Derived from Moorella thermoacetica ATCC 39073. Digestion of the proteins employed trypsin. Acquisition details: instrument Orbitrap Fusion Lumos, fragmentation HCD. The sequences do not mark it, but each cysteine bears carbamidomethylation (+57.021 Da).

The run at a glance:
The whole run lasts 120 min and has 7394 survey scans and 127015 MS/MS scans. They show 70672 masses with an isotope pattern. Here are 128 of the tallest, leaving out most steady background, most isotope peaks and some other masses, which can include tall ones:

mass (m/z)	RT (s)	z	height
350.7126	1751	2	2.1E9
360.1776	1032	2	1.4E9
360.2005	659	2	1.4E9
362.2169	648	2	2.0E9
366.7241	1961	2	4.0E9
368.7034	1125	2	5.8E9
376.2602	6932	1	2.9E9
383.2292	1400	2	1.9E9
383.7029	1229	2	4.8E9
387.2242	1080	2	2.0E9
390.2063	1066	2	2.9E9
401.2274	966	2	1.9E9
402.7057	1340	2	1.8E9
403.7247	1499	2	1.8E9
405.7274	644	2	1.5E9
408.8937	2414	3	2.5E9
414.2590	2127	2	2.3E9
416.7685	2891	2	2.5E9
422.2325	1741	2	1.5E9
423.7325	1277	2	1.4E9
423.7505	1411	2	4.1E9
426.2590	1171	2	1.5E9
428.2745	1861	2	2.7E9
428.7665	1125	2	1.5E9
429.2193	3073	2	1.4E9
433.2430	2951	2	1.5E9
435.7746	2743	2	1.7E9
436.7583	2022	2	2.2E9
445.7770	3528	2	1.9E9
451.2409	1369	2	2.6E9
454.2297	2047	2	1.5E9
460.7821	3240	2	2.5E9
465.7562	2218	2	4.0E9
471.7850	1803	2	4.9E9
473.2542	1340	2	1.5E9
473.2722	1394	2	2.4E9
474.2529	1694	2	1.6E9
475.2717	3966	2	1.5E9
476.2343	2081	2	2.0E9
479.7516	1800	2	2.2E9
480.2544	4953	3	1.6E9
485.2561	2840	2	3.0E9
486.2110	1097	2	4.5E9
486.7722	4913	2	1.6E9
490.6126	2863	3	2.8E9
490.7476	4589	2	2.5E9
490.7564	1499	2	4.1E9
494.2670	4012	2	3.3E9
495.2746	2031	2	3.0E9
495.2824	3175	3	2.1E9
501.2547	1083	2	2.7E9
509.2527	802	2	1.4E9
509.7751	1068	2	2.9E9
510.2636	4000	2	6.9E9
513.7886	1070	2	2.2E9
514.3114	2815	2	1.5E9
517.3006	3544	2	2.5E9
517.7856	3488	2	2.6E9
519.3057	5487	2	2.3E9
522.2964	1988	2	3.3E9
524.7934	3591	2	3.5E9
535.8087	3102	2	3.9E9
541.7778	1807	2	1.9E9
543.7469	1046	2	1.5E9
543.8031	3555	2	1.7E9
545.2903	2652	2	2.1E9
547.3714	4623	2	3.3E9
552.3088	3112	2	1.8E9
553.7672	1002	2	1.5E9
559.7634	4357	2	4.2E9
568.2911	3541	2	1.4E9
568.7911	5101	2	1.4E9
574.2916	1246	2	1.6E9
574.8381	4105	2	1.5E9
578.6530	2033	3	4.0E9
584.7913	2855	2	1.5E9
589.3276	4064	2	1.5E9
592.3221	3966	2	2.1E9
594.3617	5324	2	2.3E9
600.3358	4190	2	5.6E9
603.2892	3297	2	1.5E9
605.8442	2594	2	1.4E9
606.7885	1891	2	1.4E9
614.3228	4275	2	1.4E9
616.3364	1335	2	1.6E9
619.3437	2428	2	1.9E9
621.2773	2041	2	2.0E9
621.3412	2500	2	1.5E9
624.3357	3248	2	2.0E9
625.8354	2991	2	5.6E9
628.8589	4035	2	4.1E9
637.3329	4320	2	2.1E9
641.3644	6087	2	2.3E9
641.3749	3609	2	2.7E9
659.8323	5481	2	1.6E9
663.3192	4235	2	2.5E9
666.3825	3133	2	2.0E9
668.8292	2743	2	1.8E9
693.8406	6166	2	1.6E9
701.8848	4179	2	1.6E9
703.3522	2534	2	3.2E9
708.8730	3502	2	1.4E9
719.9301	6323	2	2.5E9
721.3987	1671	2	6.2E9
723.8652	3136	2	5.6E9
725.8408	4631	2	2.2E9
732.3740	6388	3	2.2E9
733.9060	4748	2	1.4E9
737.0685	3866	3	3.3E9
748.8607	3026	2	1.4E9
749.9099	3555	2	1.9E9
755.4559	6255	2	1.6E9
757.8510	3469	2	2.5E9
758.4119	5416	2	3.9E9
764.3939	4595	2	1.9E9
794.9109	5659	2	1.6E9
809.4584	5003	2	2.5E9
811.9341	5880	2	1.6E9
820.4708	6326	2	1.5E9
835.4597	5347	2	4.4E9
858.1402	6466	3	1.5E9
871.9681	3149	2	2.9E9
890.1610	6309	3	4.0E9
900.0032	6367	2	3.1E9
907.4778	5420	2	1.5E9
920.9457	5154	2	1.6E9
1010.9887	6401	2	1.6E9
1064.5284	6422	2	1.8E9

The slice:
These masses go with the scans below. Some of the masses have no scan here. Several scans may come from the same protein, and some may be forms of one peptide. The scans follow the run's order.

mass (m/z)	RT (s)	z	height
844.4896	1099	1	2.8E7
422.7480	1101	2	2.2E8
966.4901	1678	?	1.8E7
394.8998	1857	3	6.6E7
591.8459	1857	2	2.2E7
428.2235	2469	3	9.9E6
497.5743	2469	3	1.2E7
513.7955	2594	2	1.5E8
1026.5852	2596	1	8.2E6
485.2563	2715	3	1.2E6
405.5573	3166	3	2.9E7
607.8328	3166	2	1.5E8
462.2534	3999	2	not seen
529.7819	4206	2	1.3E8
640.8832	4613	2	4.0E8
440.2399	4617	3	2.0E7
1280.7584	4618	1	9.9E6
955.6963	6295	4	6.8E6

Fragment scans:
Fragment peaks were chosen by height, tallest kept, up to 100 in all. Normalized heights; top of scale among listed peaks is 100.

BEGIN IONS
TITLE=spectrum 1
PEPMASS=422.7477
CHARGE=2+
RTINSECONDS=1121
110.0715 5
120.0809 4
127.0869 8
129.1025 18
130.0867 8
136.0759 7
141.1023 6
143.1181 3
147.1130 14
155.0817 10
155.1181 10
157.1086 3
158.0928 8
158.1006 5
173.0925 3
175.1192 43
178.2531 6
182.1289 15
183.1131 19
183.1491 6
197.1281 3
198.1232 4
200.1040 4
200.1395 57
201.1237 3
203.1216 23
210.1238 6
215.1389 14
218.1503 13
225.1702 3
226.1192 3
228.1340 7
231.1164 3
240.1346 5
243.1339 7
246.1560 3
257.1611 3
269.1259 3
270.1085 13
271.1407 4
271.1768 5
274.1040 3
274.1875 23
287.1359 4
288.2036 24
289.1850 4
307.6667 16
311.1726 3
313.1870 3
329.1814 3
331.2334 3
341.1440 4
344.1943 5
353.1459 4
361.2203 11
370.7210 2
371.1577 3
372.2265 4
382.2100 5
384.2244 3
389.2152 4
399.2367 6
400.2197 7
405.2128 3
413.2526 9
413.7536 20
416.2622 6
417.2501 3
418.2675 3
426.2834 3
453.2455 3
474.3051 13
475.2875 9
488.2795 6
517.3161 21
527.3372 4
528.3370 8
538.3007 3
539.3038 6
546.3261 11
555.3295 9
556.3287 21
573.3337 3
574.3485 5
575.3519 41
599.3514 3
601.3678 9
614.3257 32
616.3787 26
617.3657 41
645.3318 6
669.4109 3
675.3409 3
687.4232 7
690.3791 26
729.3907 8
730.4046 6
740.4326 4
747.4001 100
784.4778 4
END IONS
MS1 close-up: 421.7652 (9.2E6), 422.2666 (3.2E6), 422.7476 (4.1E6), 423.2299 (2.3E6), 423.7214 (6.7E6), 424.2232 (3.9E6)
Likeliest peptide: NIAAGSLAK (prob. 0.99)
Peak annotations: y1-H2O+ = 129.1025, y1-NH3+ = 130.0867, y1+ = 147.1130, a2+ = 200.1395, y2-NH3+ = 201.1237, b2-H2O+ = 210.1238, y2+ = 218.1503, b2+ = 228.1340, a3+ = 271.1768, y3+ = 331.2334, y4+ = 418.2675, y5+ = 475.2875, y6+ = 546.3261, y7-H2O+ = 599.3514, y7+ = 617.3657

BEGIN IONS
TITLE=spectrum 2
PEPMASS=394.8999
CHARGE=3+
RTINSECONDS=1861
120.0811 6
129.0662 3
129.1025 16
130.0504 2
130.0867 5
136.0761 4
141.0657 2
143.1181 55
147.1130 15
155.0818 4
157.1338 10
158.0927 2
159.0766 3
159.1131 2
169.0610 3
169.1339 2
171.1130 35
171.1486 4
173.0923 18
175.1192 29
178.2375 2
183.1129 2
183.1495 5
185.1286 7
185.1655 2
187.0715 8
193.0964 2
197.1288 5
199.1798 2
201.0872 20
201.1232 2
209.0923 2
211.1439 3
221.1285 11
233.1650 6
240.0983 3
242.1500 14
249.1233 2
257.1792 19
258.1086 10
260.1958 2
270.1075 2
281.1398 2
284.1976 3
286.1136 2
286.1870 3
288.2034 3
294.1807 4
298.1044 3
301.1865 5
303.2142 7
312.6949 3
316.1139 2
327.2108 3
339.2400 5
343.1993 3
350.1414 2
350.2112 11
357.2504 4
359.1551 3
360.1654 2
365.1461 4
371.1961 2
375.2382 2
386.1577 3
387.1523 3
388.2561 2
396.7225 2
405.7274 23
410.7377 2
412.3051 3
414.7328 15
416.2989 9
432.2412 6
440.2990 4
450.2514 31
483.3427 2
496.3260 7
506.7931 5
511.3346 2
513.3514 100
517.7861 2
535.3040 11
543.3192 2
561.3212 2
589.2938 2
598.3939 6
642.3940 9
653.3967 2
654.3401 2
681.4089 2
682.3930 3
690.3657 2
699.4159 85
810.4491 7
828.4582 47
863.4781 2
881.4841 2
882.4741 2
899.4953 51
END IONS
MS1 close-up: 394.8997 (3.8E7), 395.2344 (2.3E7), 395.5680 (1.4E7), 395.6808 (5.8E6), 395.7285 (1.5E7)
Likeliest peptide: no reliable match

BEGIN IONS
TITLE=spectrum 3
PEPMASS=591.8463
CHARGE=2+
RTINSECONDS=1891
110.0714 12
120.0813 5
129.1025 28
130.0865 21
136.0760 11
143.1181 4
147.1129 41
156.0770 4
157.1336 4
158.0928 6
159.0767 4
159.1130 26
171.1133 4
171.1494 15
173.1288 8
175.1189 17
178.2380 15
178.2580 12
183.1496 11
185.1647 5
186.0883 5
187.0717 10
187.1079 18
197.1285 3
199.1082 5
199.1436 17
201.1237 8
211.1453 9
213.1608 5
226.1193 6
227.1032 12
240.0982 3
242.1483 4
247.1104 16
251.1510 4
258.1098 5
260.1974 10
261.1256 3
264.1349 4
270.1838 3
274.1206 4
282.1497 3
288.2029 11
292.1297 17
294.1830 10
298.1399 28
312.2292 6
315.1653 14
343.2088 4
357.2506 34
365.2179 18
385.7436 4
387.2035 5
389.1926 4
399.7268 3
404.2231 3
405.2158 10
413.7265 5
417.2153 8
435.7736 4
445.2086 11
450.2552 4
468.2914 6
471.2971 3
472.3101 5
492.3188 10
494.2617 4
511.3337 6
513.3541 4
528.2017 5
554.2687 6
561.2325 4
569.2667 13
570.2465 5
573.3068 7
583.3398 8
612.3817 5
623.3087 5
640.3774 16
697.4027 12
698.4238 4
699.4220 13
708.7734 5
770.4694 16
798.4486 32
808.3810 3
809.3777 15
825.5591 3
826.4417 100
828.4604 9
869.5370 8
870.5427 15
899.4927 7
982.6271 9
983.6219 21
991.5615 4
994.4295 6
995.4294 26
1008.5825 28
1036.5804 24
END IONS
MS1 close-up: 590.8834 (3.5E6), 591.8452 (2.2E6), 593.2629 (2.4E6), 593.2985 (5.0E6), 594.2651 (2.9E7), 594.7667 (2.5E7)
Likeliest peptide: RLGLAEGEPLK (prob. 0.90)
Peak annotations: y1-H2O+ = 129.1025, y1-NH3+ = 130.0865, y1+ = 147.1129, int AEG-H2O = 240.0982, int GLA = 242.1483, int AEG = 258.1098, y2+ = 260.1974, y3+ = 357.2506, b8-NH3++ = 405.2158, b8++ = 413.7265, b5+ = 511.3337, precursor-NH3++ = 583.3398, a6+ = 612.3817, b6+ = 640.3774, b7+ = 697.4027, a8+ = 798.4486, b8+ = 826.4417, y10-H2O+ = 1008.5825, b10+ = 1036.5804

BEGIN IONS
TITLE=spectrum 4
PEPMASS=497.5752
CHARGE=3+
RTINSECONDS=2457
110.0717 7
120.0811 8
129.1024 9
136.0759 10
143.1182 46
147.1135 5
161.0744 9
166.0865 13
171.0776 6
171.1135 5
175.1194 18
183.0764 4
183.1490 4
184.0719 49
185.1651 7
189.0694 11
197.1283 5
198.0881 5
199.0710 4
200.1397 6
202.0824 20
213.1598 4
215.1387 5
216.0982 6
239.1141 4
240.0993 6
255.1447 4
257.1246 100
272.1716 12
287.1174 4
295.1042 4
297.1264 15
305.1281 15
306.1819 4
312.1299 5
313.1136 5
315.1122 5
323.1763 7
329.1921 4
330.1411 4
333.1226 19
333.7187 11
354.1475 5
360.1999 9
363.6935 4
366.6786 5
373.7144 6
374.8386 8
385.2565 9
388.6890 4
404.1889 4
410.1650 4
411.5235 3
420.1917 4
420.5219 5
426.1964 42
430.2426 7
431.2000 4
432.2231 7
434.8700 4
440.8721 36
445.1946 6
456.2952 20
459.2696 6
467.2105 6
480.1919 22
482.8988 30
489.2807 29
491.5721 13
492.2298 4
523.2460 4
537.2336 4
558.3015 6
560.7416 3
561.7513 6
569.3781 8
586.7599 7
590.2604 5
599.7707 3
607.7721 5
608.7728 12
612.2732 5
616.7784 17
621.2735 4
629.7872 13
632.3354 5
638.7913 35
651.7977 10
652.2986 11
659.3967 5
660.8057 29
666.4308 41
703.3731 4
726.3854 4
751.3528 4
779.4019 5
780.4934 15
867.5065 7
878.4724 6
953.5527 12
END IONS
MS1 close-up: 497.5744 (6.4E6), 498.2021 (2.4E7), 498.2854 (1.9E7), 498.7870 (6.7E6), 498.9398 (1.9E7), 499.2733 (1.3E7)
Likeliest peptide: GIPTHFIEQTGPR with a calcium ion in place of two protons (+37.947 Da) (unlocalised) (prob. 0.75)
Peak annotations: immonium H = 110.0717, immonium F = 120.0811, a2+ = 143.1182, b2+ = 171.1135, y1+ = 175.1194, y2-NH3+ = 255.1447, y2+ = 272.1716, y3+ = 329.1921, y6-H2O++ = 354.1475, y4+ = 430.2426, y11+++ = 440.8721, b8++ = 467.2105, precursor-H2O+++ = 491.5721, y5+ = 558.3015, y9++ = 561.7513, y10++ = 612.2732, y11-H2O++ = 651.7977, y11-NH3++ = 652.2986, y11++ = 660.8057

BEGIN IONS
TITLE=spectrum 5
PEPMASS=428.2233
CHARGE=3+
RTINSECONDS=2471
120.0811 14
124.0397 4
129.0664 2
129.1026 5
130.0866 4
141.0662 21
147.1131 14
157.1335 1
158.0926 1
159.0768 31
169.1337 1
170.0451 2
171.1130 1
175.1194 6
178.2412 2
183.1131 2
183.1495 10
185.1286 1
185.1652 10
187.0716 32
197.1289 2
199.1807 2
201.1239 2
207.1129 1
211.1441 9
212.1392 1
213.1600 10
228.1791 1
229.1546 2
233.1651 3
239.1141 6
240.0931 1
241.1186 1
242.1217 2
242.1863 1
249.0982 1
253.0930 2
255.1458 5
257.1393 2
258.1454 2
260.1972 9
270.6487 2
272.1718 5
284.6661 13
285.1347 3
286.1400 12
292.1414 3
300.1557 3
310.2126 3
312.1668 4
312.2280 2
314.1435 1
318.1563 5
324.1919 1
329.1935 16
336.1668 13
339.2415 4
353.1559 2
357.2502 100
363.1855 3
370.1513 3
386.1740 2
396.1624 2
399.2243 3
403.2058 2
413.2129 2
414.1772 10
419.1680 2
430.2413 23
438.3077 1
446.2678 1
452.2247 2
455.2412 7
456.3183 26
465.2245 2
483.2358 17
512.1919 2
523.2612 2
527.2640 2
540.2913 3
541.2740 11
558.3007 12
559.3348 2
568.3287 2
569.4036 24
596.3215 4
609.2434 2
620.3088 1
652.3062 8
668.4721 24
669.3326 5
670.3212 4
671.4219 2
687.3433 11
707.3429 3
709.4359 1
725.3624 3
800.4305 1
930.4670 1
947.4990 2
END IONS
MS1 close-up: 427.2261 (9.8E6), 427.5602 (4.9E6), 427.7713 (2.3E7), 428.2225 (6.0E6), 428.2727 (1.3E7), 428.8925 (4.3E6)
Likeliest peptide: PTHFIEQTGPR (prob. 0.99)
Peak annotations: immonium F = 120.0811, y1-NH3+ = 158.0926, a2+ = 171.1130, y1+ = 175.1194, y4-NH3++ = 207.1129, b4++ = 242.1217, y2-NH3+ = 255.1458, y5-H2O++ = 270.6487, y2+ = 272.1718, y3-NH3+ = 312.1668, b3-H2O+ = 318.1563, y3+ = 329.1935, b3+ = 336.1668, b6++ = 363.1855, y4-NH3+ = 413.2129, y4+ = 430.2413, a4+ = 455.2412, b4-H2O+ = 465.2245, b4+ = 483.2358, int HFIE = 527.2640, y5-H2O+ = 540.2913, y5-NH3+ = 541.2740, y5+ = 558.3007, a5+ = 568.3287, b5+ = 596.3215, y6-H2O+ = 669.3326, y6-NH3+ = 670.3212, y6+ = 687.3433, b6+ = 725.3624, y7+ = 800.4305, y8-NH3+ = 930.4670, y8+ = 947.4990

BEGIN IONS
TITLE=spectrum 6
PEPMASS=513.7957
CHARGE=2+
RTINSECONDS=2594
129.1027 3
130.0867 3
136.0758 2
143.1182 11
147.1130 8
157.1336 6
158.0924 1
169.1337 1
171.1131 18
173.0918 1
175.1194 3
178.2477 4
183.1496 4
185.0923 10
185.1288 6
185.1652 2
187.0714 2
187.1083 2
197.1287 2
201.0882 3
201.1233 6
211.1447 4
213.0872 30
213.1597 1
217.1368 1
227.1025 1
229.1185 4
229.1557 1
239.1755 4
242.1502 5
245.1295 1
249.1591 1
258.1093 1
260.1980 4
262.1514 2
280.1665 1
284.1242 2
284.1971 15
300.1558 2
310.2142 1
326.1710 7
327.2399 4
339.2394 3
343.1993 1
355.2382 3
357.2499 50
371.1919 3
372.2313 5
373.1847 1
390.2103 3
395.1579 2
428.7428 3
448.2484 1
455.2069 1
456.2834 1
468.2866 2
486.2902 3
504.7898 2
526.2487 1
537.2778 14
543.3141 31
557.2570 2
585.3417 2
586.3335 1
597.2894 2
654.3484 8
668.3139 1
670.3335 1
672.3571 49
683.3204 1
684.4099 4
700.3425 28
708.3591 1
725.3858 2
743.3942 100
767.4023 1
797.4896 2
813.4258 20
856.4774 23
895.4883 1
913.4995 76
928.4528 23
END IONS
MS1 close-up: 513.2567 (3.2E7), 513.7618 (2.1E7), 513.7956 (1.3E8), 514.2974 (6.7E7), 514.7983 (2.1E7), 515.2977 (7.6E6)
Compared with scan 3, the neutral mass is about 156.10 Da lighter. Shared peaks include that scan's y1+, y2+ and y3+. Moved by the same mass: that scan's b5+ to 355.2382 (b4+ here).
Likeliest peptide: LGLAEGEPLK (prob. 0.99)
Peak annotations: y1-H2O+ = 129.1027, y1-NH3+ = 130.0867, a2+ = 143.1182, y1+ = 147.1130, int LA-CO = 157.1336, b2+ = 171.1131, int AE-CO = 173.0918, int PL-CO = 183.1496, int LA = 185.1288, int EG = 187.0714, int AE = 201.0882, int PL = 211.1447, int EP = 227.1025, int GLA = 242.1502, int AEG = 258.1093, y2+ = 260.1980, int GEP = 284.1242, b3+ = 284.1971, a4+ = 327.2399, y3-H2O+ = 339.2394, b4+ = 355.2382, y3+ = 357.2499, int GLAE = 371.1919, y8++ = 428.7428, y9-H2O++ = 448.2484, y4-H2O+ = 468.2866, y4+ = 486.2902, precursor-H2O++ = 504.7898, y5+ = 543.3141, y6-H2O+ = 654.3484, y6+ = 672.3571, y7-H2O+ = 725.3858, y7+ = 743.3942, y8+ = 856.4774, y9-H2O+ = 895.4883, y9+ = 913.4995

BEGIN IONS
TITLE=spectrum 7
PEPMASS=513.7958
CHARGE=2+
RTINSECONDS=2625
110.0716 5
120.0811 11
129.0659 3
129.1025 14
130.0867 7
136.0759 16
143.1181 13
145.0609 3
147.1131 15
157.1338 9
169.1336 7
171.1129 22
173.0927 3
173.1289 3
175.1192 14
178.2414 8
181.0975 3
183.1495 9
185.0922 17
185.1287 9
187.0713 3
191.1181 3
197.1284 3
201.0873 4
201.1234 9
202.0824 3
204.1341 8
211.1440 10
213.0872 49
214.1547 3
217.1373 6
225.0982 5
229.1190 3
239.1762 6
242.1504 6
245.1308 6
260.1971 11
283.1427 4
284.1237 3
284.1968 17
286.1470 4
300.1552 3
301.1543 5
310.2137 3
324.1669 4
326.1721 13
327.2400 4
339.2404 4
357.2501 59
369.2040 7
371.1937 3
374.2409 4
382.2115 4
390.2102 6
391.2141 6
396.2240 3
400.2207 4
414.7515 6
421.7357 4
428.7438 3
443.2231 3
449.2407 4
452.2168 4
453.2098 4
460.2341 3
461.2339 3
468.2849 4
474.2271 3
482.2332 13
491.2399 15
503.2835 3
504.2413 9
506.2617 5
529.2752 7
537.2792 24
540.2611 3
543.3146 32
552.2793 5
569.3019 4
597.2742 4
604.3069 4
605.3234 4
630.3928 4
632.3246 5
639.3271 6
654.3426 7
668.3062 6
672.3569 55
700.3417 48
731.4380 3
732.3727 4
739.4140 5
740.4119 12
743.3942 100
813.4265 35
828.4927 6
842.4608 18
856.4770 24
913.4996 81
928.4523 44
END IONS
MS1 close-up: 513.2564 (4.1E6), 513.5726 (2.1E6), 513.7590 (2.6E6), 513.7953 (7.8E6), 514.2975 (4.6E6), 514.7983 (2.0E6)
The same precursor as scan 6. The peaks in common include scan 6's y2+, y3+, y5+, y6+, y7+, y8+, y8++ and y9+.
Likeliest peptide: LGLAEGEPLK (prob. 0.99)
Peak annotations: y1-H2O+ = 129.1025, y1-NH3+ = 130.0867, a2+ = 143.1181, y1+ = 147.1131, int LA-CO = 157.1338, b2+ = 171.1129, int AE-CO = 173.0927, int PL-CO = 183.1495, int LA = 185.1287, int EG = 187.0713, int AE = 201.0873, int PL = 211.1440, int GLA = 242.1504, y2+ = 260.1971, int GEP = 284.1237, b3+ = 284.1968, y3-H2O+ = 339.2404, y3+ = 357.2501, int GLAE = 371.1937, y8++ = 428.7438, y4-H2O+ = 468.2849, y5+ = 543.3146, y6-H2O+ = 654.3426, y6+ = 672.3569, y7+ = 743.3942, y8+ = 856.4770, y9+ = 913.4996

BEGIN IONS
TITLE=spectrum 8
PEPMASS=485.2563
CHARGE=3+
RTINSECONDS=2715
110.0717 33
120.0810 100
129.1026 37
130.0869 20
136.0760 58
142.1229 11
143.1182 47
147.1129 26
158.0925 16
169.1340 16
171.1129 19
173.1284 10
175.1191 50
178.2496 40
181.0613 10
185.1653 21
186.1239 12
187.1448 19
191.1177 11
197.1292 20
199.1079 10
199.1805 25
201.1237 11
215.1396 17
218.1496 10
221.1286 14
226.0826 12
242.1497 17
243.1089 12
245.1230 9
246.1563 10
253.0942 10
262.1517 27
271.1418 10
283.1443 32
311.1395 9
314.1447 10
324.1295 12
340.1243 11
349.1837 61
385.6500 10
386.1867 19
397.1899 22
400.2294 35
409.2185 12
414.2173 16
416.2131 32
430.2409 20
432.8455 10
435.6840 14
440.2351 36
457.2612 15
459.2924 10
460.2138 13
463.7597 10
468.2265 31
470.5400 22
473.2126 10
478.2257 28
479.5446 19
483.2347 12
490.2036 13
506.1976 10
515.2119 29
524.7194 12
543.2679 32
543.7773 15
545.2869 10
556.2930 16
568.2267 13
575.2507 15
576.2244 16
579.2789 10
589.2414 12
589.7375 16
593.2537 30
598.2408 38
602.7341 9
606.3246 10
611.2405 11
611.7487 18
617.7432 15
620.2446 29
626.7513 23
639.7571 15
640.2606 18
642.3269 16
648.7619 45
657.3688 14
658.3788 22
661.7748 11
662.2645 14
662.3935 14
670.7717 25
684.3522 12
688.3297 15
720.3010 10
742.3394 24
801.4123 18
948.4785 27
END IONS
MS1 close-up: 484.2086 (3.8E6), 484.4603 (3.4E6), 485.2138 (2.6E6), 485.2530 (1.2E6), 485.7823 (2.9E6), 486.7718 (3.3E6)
Likeliest peptide: GIPTHFIEQ(+0.98)TGPR (prob. 0.60)
Peak annotations: immonium H = 110.0717, immonium F = 120.0810, a2+ = 143.1182, y1-NH3+ = 158.0925, b2+ = 171.1129, y1+ = 175.1191, y5-H2O++ = 271.1418, y4+ = 430.2409, int PTHF = 483.2347, y9++ = 543.2679, y11++ = 642.3269, y6+ = 688.3297, y7+ = 801.4123, y8+ = 948.4785

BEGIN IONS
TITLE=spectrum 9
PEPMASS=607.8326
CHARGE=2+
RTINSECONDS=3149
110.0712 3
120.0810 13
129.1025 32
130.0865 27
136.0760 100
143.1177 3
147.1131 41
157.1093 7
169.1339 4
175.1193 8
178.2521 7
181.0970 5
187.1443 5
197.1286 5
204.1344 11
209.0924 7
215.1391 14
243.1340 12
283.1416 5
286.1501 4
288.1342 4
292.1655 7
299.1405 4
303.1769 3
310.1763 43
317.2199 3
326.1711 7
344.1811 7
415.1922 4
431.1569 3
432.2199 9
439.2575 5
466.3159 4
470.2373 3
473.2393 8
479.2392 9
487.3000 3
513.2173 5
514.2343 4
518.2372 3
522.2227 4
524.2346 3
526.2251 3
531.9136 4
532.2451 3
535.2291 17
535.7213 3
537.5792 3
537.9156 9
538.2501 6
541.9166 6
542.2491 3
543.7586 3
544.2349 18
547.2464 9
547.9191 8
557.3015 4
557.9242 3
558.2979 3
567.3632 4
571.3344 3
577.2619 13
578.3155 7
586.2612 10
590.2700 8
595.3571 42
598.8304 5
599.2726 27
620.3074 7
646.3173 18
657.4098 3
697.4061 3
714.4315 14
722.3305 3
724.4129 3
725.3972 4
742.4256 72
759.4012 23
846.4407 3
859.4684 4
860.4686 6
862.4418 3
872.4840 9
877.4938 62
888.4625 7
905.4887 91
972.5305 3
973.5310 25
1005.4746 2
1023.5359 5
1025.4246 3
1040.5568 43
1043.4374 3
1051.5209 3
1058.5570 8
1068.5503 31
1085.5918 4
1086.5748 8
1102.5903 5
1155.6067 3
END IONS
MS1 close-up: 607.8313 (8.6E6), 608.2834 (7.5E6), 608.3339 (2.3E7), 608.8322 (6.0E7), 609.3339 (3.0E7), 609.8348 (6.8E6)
Likeliest peptide: RPVLEFYYK (prob. 0.99)
Peak annotations: immonium F = 120.0810, y1-H2O+ = 129.1025, y1-NH3+ = 130.0865, immonium Y = 136.0760, y1+ = 147.1131, int PV-CO = 169.1339, int PV = 197.1286, y2-H2O+ = 292.1655, y2+ = 310.1763, int PVLE = 439.2575, b4+ = 466.3159, y3+ = 473.2393, a5+ = 567.3632, b5+ = 595.3571, precursor-H2O++ = 598.8304, y4+ = 620.3074, a6+ = 714.4315, b6-H2O+ = 724.4129, b6-NH3+ = 725.3972, b6+ = 742.4256, y6+ = 862.4418, a7+ = 877.4938, b7-NH3+ = 888.4625, b7+ = 905.4887, a8+ = 1040.5568, b8-NH3+ = 1051.5209, y8+ = 1058.5570, b8+ = 1068.5503
Apparently also in the isolation window: IETLLVDEGAR (2+, m/z 608.33): y1+ = 175.1193, b2+ = 243.1340, y3+ = 303.1769, b3+ = 344.1811, y4+ = 432.2199, y5+ = 547.2464, y6+ = 646.3173, y7+ = 759.4012, y8+ = 872.4840, y9+ = 973.5310

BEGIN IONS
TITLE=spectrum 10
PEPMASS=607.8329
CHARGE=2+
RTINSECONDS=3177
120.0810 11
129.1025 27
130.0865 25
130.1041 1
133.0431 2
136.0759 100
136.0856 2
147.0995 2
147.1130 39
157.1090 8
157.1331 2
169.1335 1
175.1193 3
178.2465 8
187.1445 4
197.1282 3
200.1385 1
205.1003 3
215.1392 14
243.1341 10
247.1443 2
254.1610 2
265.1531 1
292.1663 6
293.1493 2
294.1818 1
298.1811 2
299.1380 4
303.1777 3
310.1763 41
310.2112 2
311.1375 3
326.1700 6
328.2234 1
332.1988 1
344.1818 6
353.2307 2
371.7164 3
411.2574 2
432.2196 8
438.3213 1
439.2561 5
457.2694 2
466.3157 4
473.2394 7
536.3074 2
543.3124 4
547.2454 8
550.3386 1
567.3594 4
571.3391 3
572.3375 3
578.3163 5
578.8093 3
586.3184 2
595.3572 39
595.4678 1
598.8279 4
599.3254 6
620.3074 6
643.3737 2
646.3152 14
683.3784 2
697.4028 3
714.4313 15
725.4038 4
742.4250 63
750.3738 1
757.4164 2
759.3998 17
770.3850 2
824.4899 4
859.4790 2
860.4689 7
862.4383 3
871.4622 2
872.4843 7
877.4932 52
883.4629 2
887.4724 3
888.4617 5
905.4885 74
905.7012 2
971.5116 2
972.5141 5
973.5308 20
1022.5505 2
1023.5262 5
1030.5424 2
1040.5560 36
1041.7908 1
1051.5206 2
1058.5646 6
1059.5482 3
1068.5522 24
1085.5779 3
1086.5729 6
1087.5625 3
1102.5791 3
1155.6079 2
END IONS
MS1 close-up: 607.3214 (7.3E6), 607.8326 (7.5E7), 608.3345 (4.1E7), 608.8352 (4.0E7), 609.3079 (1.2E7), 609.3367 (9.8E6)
Same precursor as scan 9 and at about the same time. Shared peaks include that scan's b7+, b8+, y1+, y2+, y3+, y4+, y6+ and y8+.
Likeliest peptide: RPVLEFYYK (prob. 0.99)
Peak annotations: immonium F = 120.0810, y1-H2O+ = 129.1025, y1-NH3+ = 130.0865, y1-H2O+ 13C = 130.1041, immonium Y = 136.0759, y1+ = 147.1130, int PV-CO = 169.1335, int PV = 197.1282, b2+ = 254.1610, y2-H2O+ = 292.1663, y2-NH3+ = 293.1493, b5++ = 298.1811, y2+ = 310.1763, int PVL = 310.2112, int FY = 311.1375, b3+ = 353.2307, b6++ = 371.7164, a4+ = 438.3213, int PVLE = 439.2561, b4+ = 466.3157, y3+ = 473.2394, a5+ = 567.3594, b5+ = 595.3572, precursor-H2O++ = 598.8279, precursor-NH3++ = 599.3254, y4+ = 620.3074, a6+ = 714.4313, b6-NH3+ = 725.4038, b6+ = 742.4250, y6+ = 862.4383, a7+ = 877.4932, b7-H2O+ = 887.4724, b7-NH3+ = 888.4617, b7+ = 905.4885, a8+ = 1040.5560, b8-NH3+ = 1051.5206, y8+ = 1058.5646, b8+ = 1068.5522
Apparently also in the isolation window: IETLLVDEGAR (2+, m/z 608.33): y1+ = 175.1193, b2+ = 243.1341, y3+ = 303.1777, b3+ = 344.1818, y4+ = 432.2196, b4+ = 457.2694, y5+ = 547.2454, y6+ = 646.3152, y7+ = 759.3998, y8+ = 872.4843, y9+ = 973.5308, y10+ = 1102.5791

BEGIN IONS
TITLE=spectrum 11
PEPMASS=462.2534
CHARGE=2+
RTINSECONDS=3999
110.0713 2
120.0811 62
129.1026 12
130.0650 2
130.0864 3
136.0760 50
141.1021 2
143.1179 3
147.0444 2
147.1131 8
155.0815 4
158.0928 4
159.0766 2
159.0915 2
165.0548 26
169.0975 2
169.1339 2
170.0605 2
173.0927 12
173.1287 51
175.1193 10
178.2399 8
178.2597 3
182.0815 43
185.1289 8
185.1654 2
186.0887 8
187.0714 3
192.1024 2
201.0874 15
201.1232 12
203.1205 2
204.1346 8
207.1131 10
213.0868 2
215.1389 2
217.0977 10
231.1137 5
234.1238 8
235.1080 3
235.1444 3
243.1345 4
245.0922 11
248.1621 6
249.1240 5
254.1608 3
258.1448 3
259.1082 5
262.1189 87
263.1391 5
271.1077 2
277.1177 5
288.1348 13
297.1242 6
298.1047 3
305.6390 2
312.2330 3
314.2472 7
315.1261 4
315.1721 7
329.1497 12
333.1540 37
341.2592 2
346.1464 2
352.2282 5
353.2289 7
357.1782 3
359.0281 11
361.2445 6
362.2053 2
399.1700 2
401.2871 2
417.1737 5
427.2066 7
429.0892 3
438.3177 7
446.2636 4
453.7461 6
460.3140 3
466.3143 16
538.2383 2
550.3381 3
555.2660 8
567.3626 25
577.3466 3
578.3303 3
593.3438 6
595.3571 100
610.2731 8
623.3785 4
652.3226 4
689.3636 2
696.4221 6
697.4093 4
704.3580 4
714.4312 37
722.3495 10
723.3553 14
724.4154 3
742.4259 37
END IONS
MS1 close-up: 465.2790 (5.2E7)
Against scan 9, the neutral mass is about 291.16 Da lighter. Recurring here: scan 9's b4+, b5+ and b6+. Moved by the same mass: scan 9's y3+ to 182.0815 (y1+ here), y4+ to 329.1497 (y2+ here).
Likeliest peptide: RPVLEFY (prob. 0.90)
Peak annotations: immonium F = 120.0811, immonium Y = 136.0760, y1+ = 182.0815, b2+ = 254.1608, y2+ = 329.1497, b3+ = 353.2289, a4+ = 438.3177, b4+ = 466.3143, a5+ = 567.3626, b5-H2O+ = 577.3466, b5-NH3+ = 578.3303, b5+ = 595.3571, a6+ = 714.4312, b6-H2O+ = 724.4154, b6+ = 742.4259

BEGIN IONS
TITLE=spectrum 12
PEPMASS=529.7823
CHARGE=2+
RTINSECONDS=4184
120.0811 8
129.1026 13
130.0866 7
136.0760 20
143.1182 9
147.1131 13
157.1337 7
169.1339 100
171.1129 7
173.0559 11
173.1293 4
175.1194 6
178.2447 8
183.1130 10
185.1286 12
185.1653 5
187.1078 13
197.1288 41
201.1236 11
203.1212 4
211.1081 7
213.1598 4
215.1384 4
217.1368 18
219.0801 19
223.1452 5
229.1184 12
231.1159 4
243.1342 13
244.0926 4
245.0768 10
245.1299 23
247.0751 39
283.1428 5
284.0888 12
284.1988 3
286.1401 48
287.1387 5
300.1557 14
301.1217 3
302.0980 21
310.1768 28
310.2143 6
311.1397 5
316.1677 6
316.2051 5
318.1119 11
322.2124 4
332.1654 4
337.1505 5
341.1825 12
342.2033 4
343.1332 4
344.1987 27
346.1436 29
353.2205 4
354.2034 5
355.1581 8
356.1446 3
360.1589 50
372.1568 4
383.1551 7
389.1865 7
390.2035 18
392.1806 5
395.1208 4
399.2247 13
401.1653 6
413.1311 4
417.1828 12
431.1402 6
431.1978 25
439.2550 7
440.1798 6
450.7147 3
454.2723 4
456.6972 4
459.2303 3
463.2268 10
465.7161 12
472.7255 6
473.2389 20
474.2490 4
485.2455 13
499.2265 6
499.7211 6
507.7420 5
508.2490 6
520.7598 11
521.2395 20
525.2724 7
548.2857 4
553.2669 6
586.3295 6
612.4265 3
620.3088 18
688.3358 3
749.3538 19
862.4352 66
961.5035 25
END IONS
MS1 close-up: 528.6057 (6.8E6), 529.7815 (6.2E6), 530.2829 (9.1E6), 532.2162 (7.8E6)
Relative to scan 9, the neutral mass is about 156.10 Da lighter. The peaks in common include that scan's y1+, y2+, y3+, y4+ and y6+. Shifted by that mass: scan 9's b4+ to 310.2143 (b3+ here), b5+ to 439.2550 (b4+ here), b6+ to 586.3295 (b5+ here).
Likeliest peptide: PVLEFYYK (prob. 0.99)
Peak annotations: immonium F = 120.0811, y1-H2O+ = 129.1026, y1-NH3+ = 130.0866, immonium Y = 136.0760, y1+ = 147.1131, a2+ = 169.1339, b2+ = 197.1288, y2+ = 310.1768, b3+ = 310.2143, int VLE = 342.2033, int LEF = 390.2035, b4+ = 439.2550, int EFY = 440.1798, y3+ = 473.2389, int LEFY = 553.2669, b5+ = 586.3295, y4+ = 620.3088, y5+ = 749.3538, y6+ = 862.4352, y7+ = 961.5035

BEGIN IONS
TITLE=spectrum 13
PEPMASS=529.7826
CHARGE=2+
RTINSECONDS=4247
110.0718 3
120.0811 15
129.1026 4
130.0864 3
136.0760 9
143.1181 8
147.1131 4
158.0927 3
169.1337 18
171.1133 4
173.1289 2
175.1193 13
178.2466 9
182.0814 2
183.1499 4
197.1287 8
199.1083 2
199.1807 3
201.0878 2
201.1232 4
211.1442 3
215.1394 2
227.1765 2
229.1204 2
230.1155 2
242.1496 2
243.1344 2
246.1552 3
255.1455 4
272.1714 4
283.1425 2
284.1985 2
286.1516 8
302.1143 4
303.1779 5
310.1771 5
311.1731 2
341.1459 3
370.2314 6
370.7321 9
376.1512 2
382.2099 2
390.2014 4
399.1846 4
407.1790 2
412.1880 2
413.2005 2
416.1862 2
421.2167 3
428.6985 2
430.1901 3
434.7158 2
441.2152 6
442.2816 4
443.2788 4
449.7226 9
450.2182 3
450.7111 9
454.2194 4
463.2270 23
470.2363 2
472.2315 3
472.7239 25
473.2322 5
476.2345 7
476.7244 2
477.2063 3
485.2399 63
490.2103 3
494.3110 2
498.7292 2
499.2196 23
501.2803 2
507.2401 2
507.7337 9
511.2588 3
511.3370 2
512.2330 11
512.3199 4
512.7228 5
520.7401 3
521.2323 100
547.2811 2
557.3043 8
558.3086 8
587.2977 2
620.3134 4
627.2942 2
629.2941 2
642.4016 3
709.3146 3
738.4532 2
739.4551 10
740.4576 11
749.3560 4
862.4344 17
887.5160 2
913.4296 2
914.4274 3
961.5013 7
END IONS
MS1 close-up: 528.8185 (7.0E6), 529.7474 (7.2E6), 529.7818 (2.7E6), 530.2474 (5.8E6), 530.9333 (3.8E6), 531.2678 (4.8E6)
Same precursor as scan 12. Recurring here: scan 12's b2+, y1+, y2+, y3+, y4+, y5+, y6+ and y7+.
Likeliest peptide: PVLEFYYK (prob. 0.95)
Peak annotations: immonium F = 120.0811, y1-H2O+ = 129.1026, y1-NH3+ = 130.0864, immonium Y = 136.0760, y1+ = 147.1131, a2+ = 169.1337, b2+ = 197.1287, y2+ = 310.1771, y3+ = 473.2322, y4+ = 620.3134, y5+ = 749.3560, y6+ = 862.4344, y7+ = 961.5013

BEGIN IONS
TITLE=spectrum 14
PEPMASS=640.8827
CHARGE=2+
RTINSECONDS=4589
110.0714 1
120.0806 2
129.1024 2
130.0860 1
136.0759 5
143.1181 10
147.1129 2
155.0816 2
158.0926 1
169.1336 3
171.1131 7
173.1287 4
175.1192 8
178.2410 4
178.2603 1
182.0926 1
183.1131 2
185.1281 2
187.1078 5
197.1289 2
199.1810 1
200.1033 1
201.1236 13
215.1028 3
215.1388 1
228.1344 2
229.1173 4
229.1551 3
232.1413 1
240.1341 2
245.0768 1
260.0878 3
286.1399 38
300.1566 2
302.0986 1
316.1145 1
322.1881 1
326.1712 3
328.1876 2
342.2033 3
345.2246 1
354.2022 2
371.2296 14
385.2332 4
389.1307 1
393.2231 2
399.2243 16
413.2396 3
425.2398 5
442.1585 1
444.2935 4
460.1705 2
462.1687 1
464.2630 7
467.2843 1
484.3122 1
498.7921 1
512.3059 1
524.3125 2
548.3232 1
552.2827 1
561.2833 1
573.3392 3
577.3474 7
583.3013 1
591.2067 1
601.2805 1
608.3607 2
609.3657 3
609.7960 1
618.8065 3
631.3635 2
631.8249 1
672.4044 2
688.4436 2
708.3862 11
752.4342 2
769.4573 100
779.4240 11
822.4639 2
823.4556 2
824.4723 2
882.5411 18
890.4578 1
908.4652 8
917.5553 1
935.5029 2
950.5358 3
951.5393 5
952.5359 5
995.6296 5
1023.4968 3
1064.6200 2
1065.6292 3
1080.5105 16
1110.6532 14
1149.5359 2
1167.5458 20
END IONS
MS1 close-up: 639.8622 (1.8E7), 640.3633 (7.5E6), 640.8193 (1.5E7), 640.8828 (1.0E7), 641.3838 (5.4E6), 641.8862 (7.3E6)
Likeliest peptide: AVDIIPVEVVAR (prob. 0.99)
Peak annotations: a2+ = 143.1181, y1-NH3+ = 158.0926, int PV-CO = 169.1336, b2+ = 171.1131, y1+ = 175.1192, int VD-CO = 187.1078, int PV = 197.1289, int DI-CO = 201.1236, int VD = 215.1028, int DI = 229.1173, b3+ = 286.1399, int PVE = 326.1712, int VDI = 328.1876, int DII = 342.2033, y3+ = 345.2246, a4+ = 371.2296, y7++ = 385.2332, b4+ = 399.2243, int PVEV = 425.2398, y4+ = 444.2935, a5+ = 484.3122, b5+ = 512.3059, int PVEVV = 524.3125, y5+ = 573.3392, b6+ = 609.3657, y6+ = 672.4044, y7-NH3+ = 752.4342, y7+ = 769.4573, y8+ = 882.5411, y9+ = 995.6296, y10+ = 1110.6532

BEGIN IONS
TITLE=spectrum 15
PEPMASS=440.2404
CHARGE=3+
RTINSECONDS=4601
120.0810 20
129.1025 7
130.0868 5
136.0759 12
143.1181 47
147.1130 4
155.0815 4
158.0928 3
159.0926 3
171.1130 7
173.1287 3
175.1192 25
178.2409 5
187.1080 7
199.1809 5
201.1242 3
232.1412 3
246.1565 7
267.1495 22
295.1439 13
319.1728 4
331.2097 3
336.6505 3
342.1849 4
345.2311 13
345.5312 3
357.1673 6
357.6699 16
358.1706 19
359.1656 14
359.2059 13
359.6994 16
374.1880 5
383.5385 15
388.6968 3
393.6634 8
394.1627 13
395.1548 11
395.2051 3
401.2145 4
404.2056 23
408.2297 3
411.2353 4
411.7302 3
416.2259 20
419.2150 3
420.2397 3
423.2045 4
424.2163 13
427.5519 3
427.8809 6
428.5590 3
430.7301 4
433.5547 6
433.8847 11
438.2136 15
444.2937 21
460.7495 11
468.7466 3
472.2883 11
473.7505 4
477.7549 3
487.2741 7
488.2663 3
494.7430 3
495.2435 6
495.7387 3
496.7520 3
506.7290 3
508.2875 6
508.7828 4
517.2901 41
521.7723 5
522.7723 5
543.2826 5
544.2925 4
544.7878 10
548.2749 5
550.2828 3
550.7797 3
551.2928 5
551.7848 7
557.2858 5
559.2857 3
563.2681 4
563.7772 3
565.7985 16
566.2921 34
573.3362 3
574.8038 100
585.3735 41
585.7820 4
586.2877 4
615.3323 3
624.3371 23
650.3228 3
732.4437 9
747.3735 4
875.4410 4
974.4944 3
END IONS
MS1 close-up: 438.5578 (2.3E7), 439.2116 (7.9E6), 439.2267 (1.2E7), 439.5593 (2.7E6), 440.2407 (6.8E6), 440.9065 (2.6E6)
Against scan 14, this peptide measures about 37.95 Da heavier. Recurring here: that scan's b2+, y1+ and y4+. Moved by the same mass, divided by the ion's charge: that scan's y7++ to 404.2056.
Likeliest peptide: AVDIIPVEVVAR plus a calcium ion in place of two protons (+37.947 Da), site not determined (prob. 0.90)
Peak annotations: a2+ = 143.1181, y1-NH3+ = 158.0928, b2+ = 171.1130, y1+ = 175.1192, y2+ = 246.1565, y10+++ = 383.5385, y7-H2O++ = 395.2051, y7++ = 404.2056, y4+ = 444.2937, y8++ = 460.7495, y9-H2O++ = 508.2875, y9++ = 517.2901, y10-H2O++ = 565.7985, y10-NH3++ = 566.2921, y10++ = 574.8038, y11-H2O++ = 615.3323, y11++ = 624.3371, b9+ = 974.4944

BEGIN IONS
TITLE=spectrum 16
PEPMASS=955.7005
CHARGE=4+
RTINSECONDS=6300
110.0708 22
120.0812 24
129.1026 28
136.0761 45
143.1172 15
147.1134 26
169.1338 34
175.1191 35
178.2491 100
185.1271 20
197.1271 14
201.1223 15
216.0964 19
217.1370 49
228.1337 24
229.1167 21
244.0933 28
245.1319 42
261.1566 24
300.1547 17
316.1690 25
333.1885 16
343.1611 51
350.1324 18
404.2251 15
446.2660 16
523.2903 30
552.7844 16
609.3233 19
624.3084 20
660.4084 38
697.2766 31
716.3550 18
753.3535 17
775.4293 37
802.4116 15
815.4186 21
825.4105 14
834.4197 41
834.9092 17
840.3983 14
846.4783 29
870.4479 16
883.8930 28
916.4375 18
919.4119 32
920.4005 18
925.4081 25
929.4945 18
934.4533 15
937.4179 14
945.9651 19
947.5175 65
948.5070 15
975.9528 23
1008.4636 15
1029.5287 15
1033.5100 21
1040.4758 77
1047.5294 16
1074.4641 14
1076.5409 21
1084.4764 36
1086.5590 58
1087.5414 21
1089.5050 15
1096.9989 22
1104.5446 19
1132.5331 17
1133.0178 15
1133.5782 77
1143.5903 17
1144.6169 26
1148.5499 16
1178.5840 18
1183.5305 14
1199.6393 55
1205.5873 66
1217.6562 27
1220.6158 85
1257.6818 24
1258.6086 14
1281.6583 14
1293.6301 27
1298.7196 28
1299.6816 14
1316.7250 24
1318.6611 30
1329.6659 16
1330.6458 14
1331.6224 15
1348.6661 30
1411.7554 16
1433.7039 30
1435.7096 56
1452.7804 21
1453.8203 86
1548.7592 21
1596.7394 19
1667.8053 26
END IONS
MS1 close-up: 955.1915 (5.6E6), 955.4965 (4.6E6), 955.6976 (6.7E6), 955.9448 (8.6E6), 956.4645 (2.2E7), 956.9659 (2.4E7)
Likeliest peptide: SDELHDPM(+15.99)INNYHIAALELAAGDQVEAMEGYAWK isolated at M+2 (prob. 0.90)
Peak annotations: immonium H = 110.0708, y1-H2O+ = 129.1026, immonium Y = 136.0761, y1+ = 147.1134, y2-NH3+ = 316.1690, y2+ = 333.1885, y3+ = 404.2251, y5+ = 624.3084, b6+ = 697.2766, y6+ = 753.3535, b15++ = 883.8930, b16++ = 919.4119, y17-H2O++ = 925.4081, y8-H2O+ = 937.4179, b17++ = 975.9528, b18++ = 1040.4758, y9+ = 1084.4764, b19++ = 1096.9989, b20++ = 1132.5331, y22-NH3++ = 1178.5840, y10+ = 1183.5305

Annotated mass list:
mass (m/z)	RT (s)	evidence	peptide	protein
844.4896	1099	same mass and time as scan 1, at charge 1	NIAAGSLAK	purC
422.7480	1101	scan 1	NIAAGSLAK	purC
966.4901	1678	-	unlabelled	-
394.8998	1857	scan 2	unlabelled	-
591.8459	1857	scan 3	RLGLAEGEPLK	purC
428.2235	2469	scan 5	PTHFIEQTGPR	purC
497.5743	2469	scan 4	GIPTHFIEQTGPR and a calcium ion in place of two protons (+37.947 Da), position not fixed by the fragments (uncertain)	purC, if the peptide is right
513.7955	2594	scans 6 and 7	LGLAEGEPLK	purC
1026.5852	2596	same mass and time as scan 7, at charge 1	LGLAEGEPLK	purC
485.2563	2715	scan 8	GIPTHFIEQ(+0.98)TGPR (uncertain)	purC, if the peptide is right
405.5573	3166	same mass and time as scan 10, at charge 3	RPVLEFYYK	purC
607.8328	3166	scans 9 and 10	RPVLEFYYK	purC
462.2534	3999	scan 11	RPVLEFY	purC
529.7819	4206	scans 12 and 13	PVLEFYYK	purC
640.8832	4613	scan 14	AVDIIPVEVVAR	purC
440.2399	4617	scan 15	AVDIIPVEVVAR with a calcium ion in place of two protons (+37.947 Da) (unlocalised)	purC
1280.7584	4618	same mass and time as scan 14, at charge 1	AVDIIPVEVVAR	purC
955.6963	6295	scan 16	SDELHDPM(+15.99)INNYHIAALELAAGDQVEAMEGYAWK isolated at M+2	purC

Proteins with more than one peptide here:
- Scans 1, 3, 5, 6, 7, 9, 10, 11, 12, 13, 14, 15 and 16: 9 peptides of Phosphoribosylaminoimidazole-succinocarboxamide synthase (purC, Q2RGU2). These scans cover residues 68-78 and 84-158 of its 244 residues. Scans 4 and 8 may belong here too.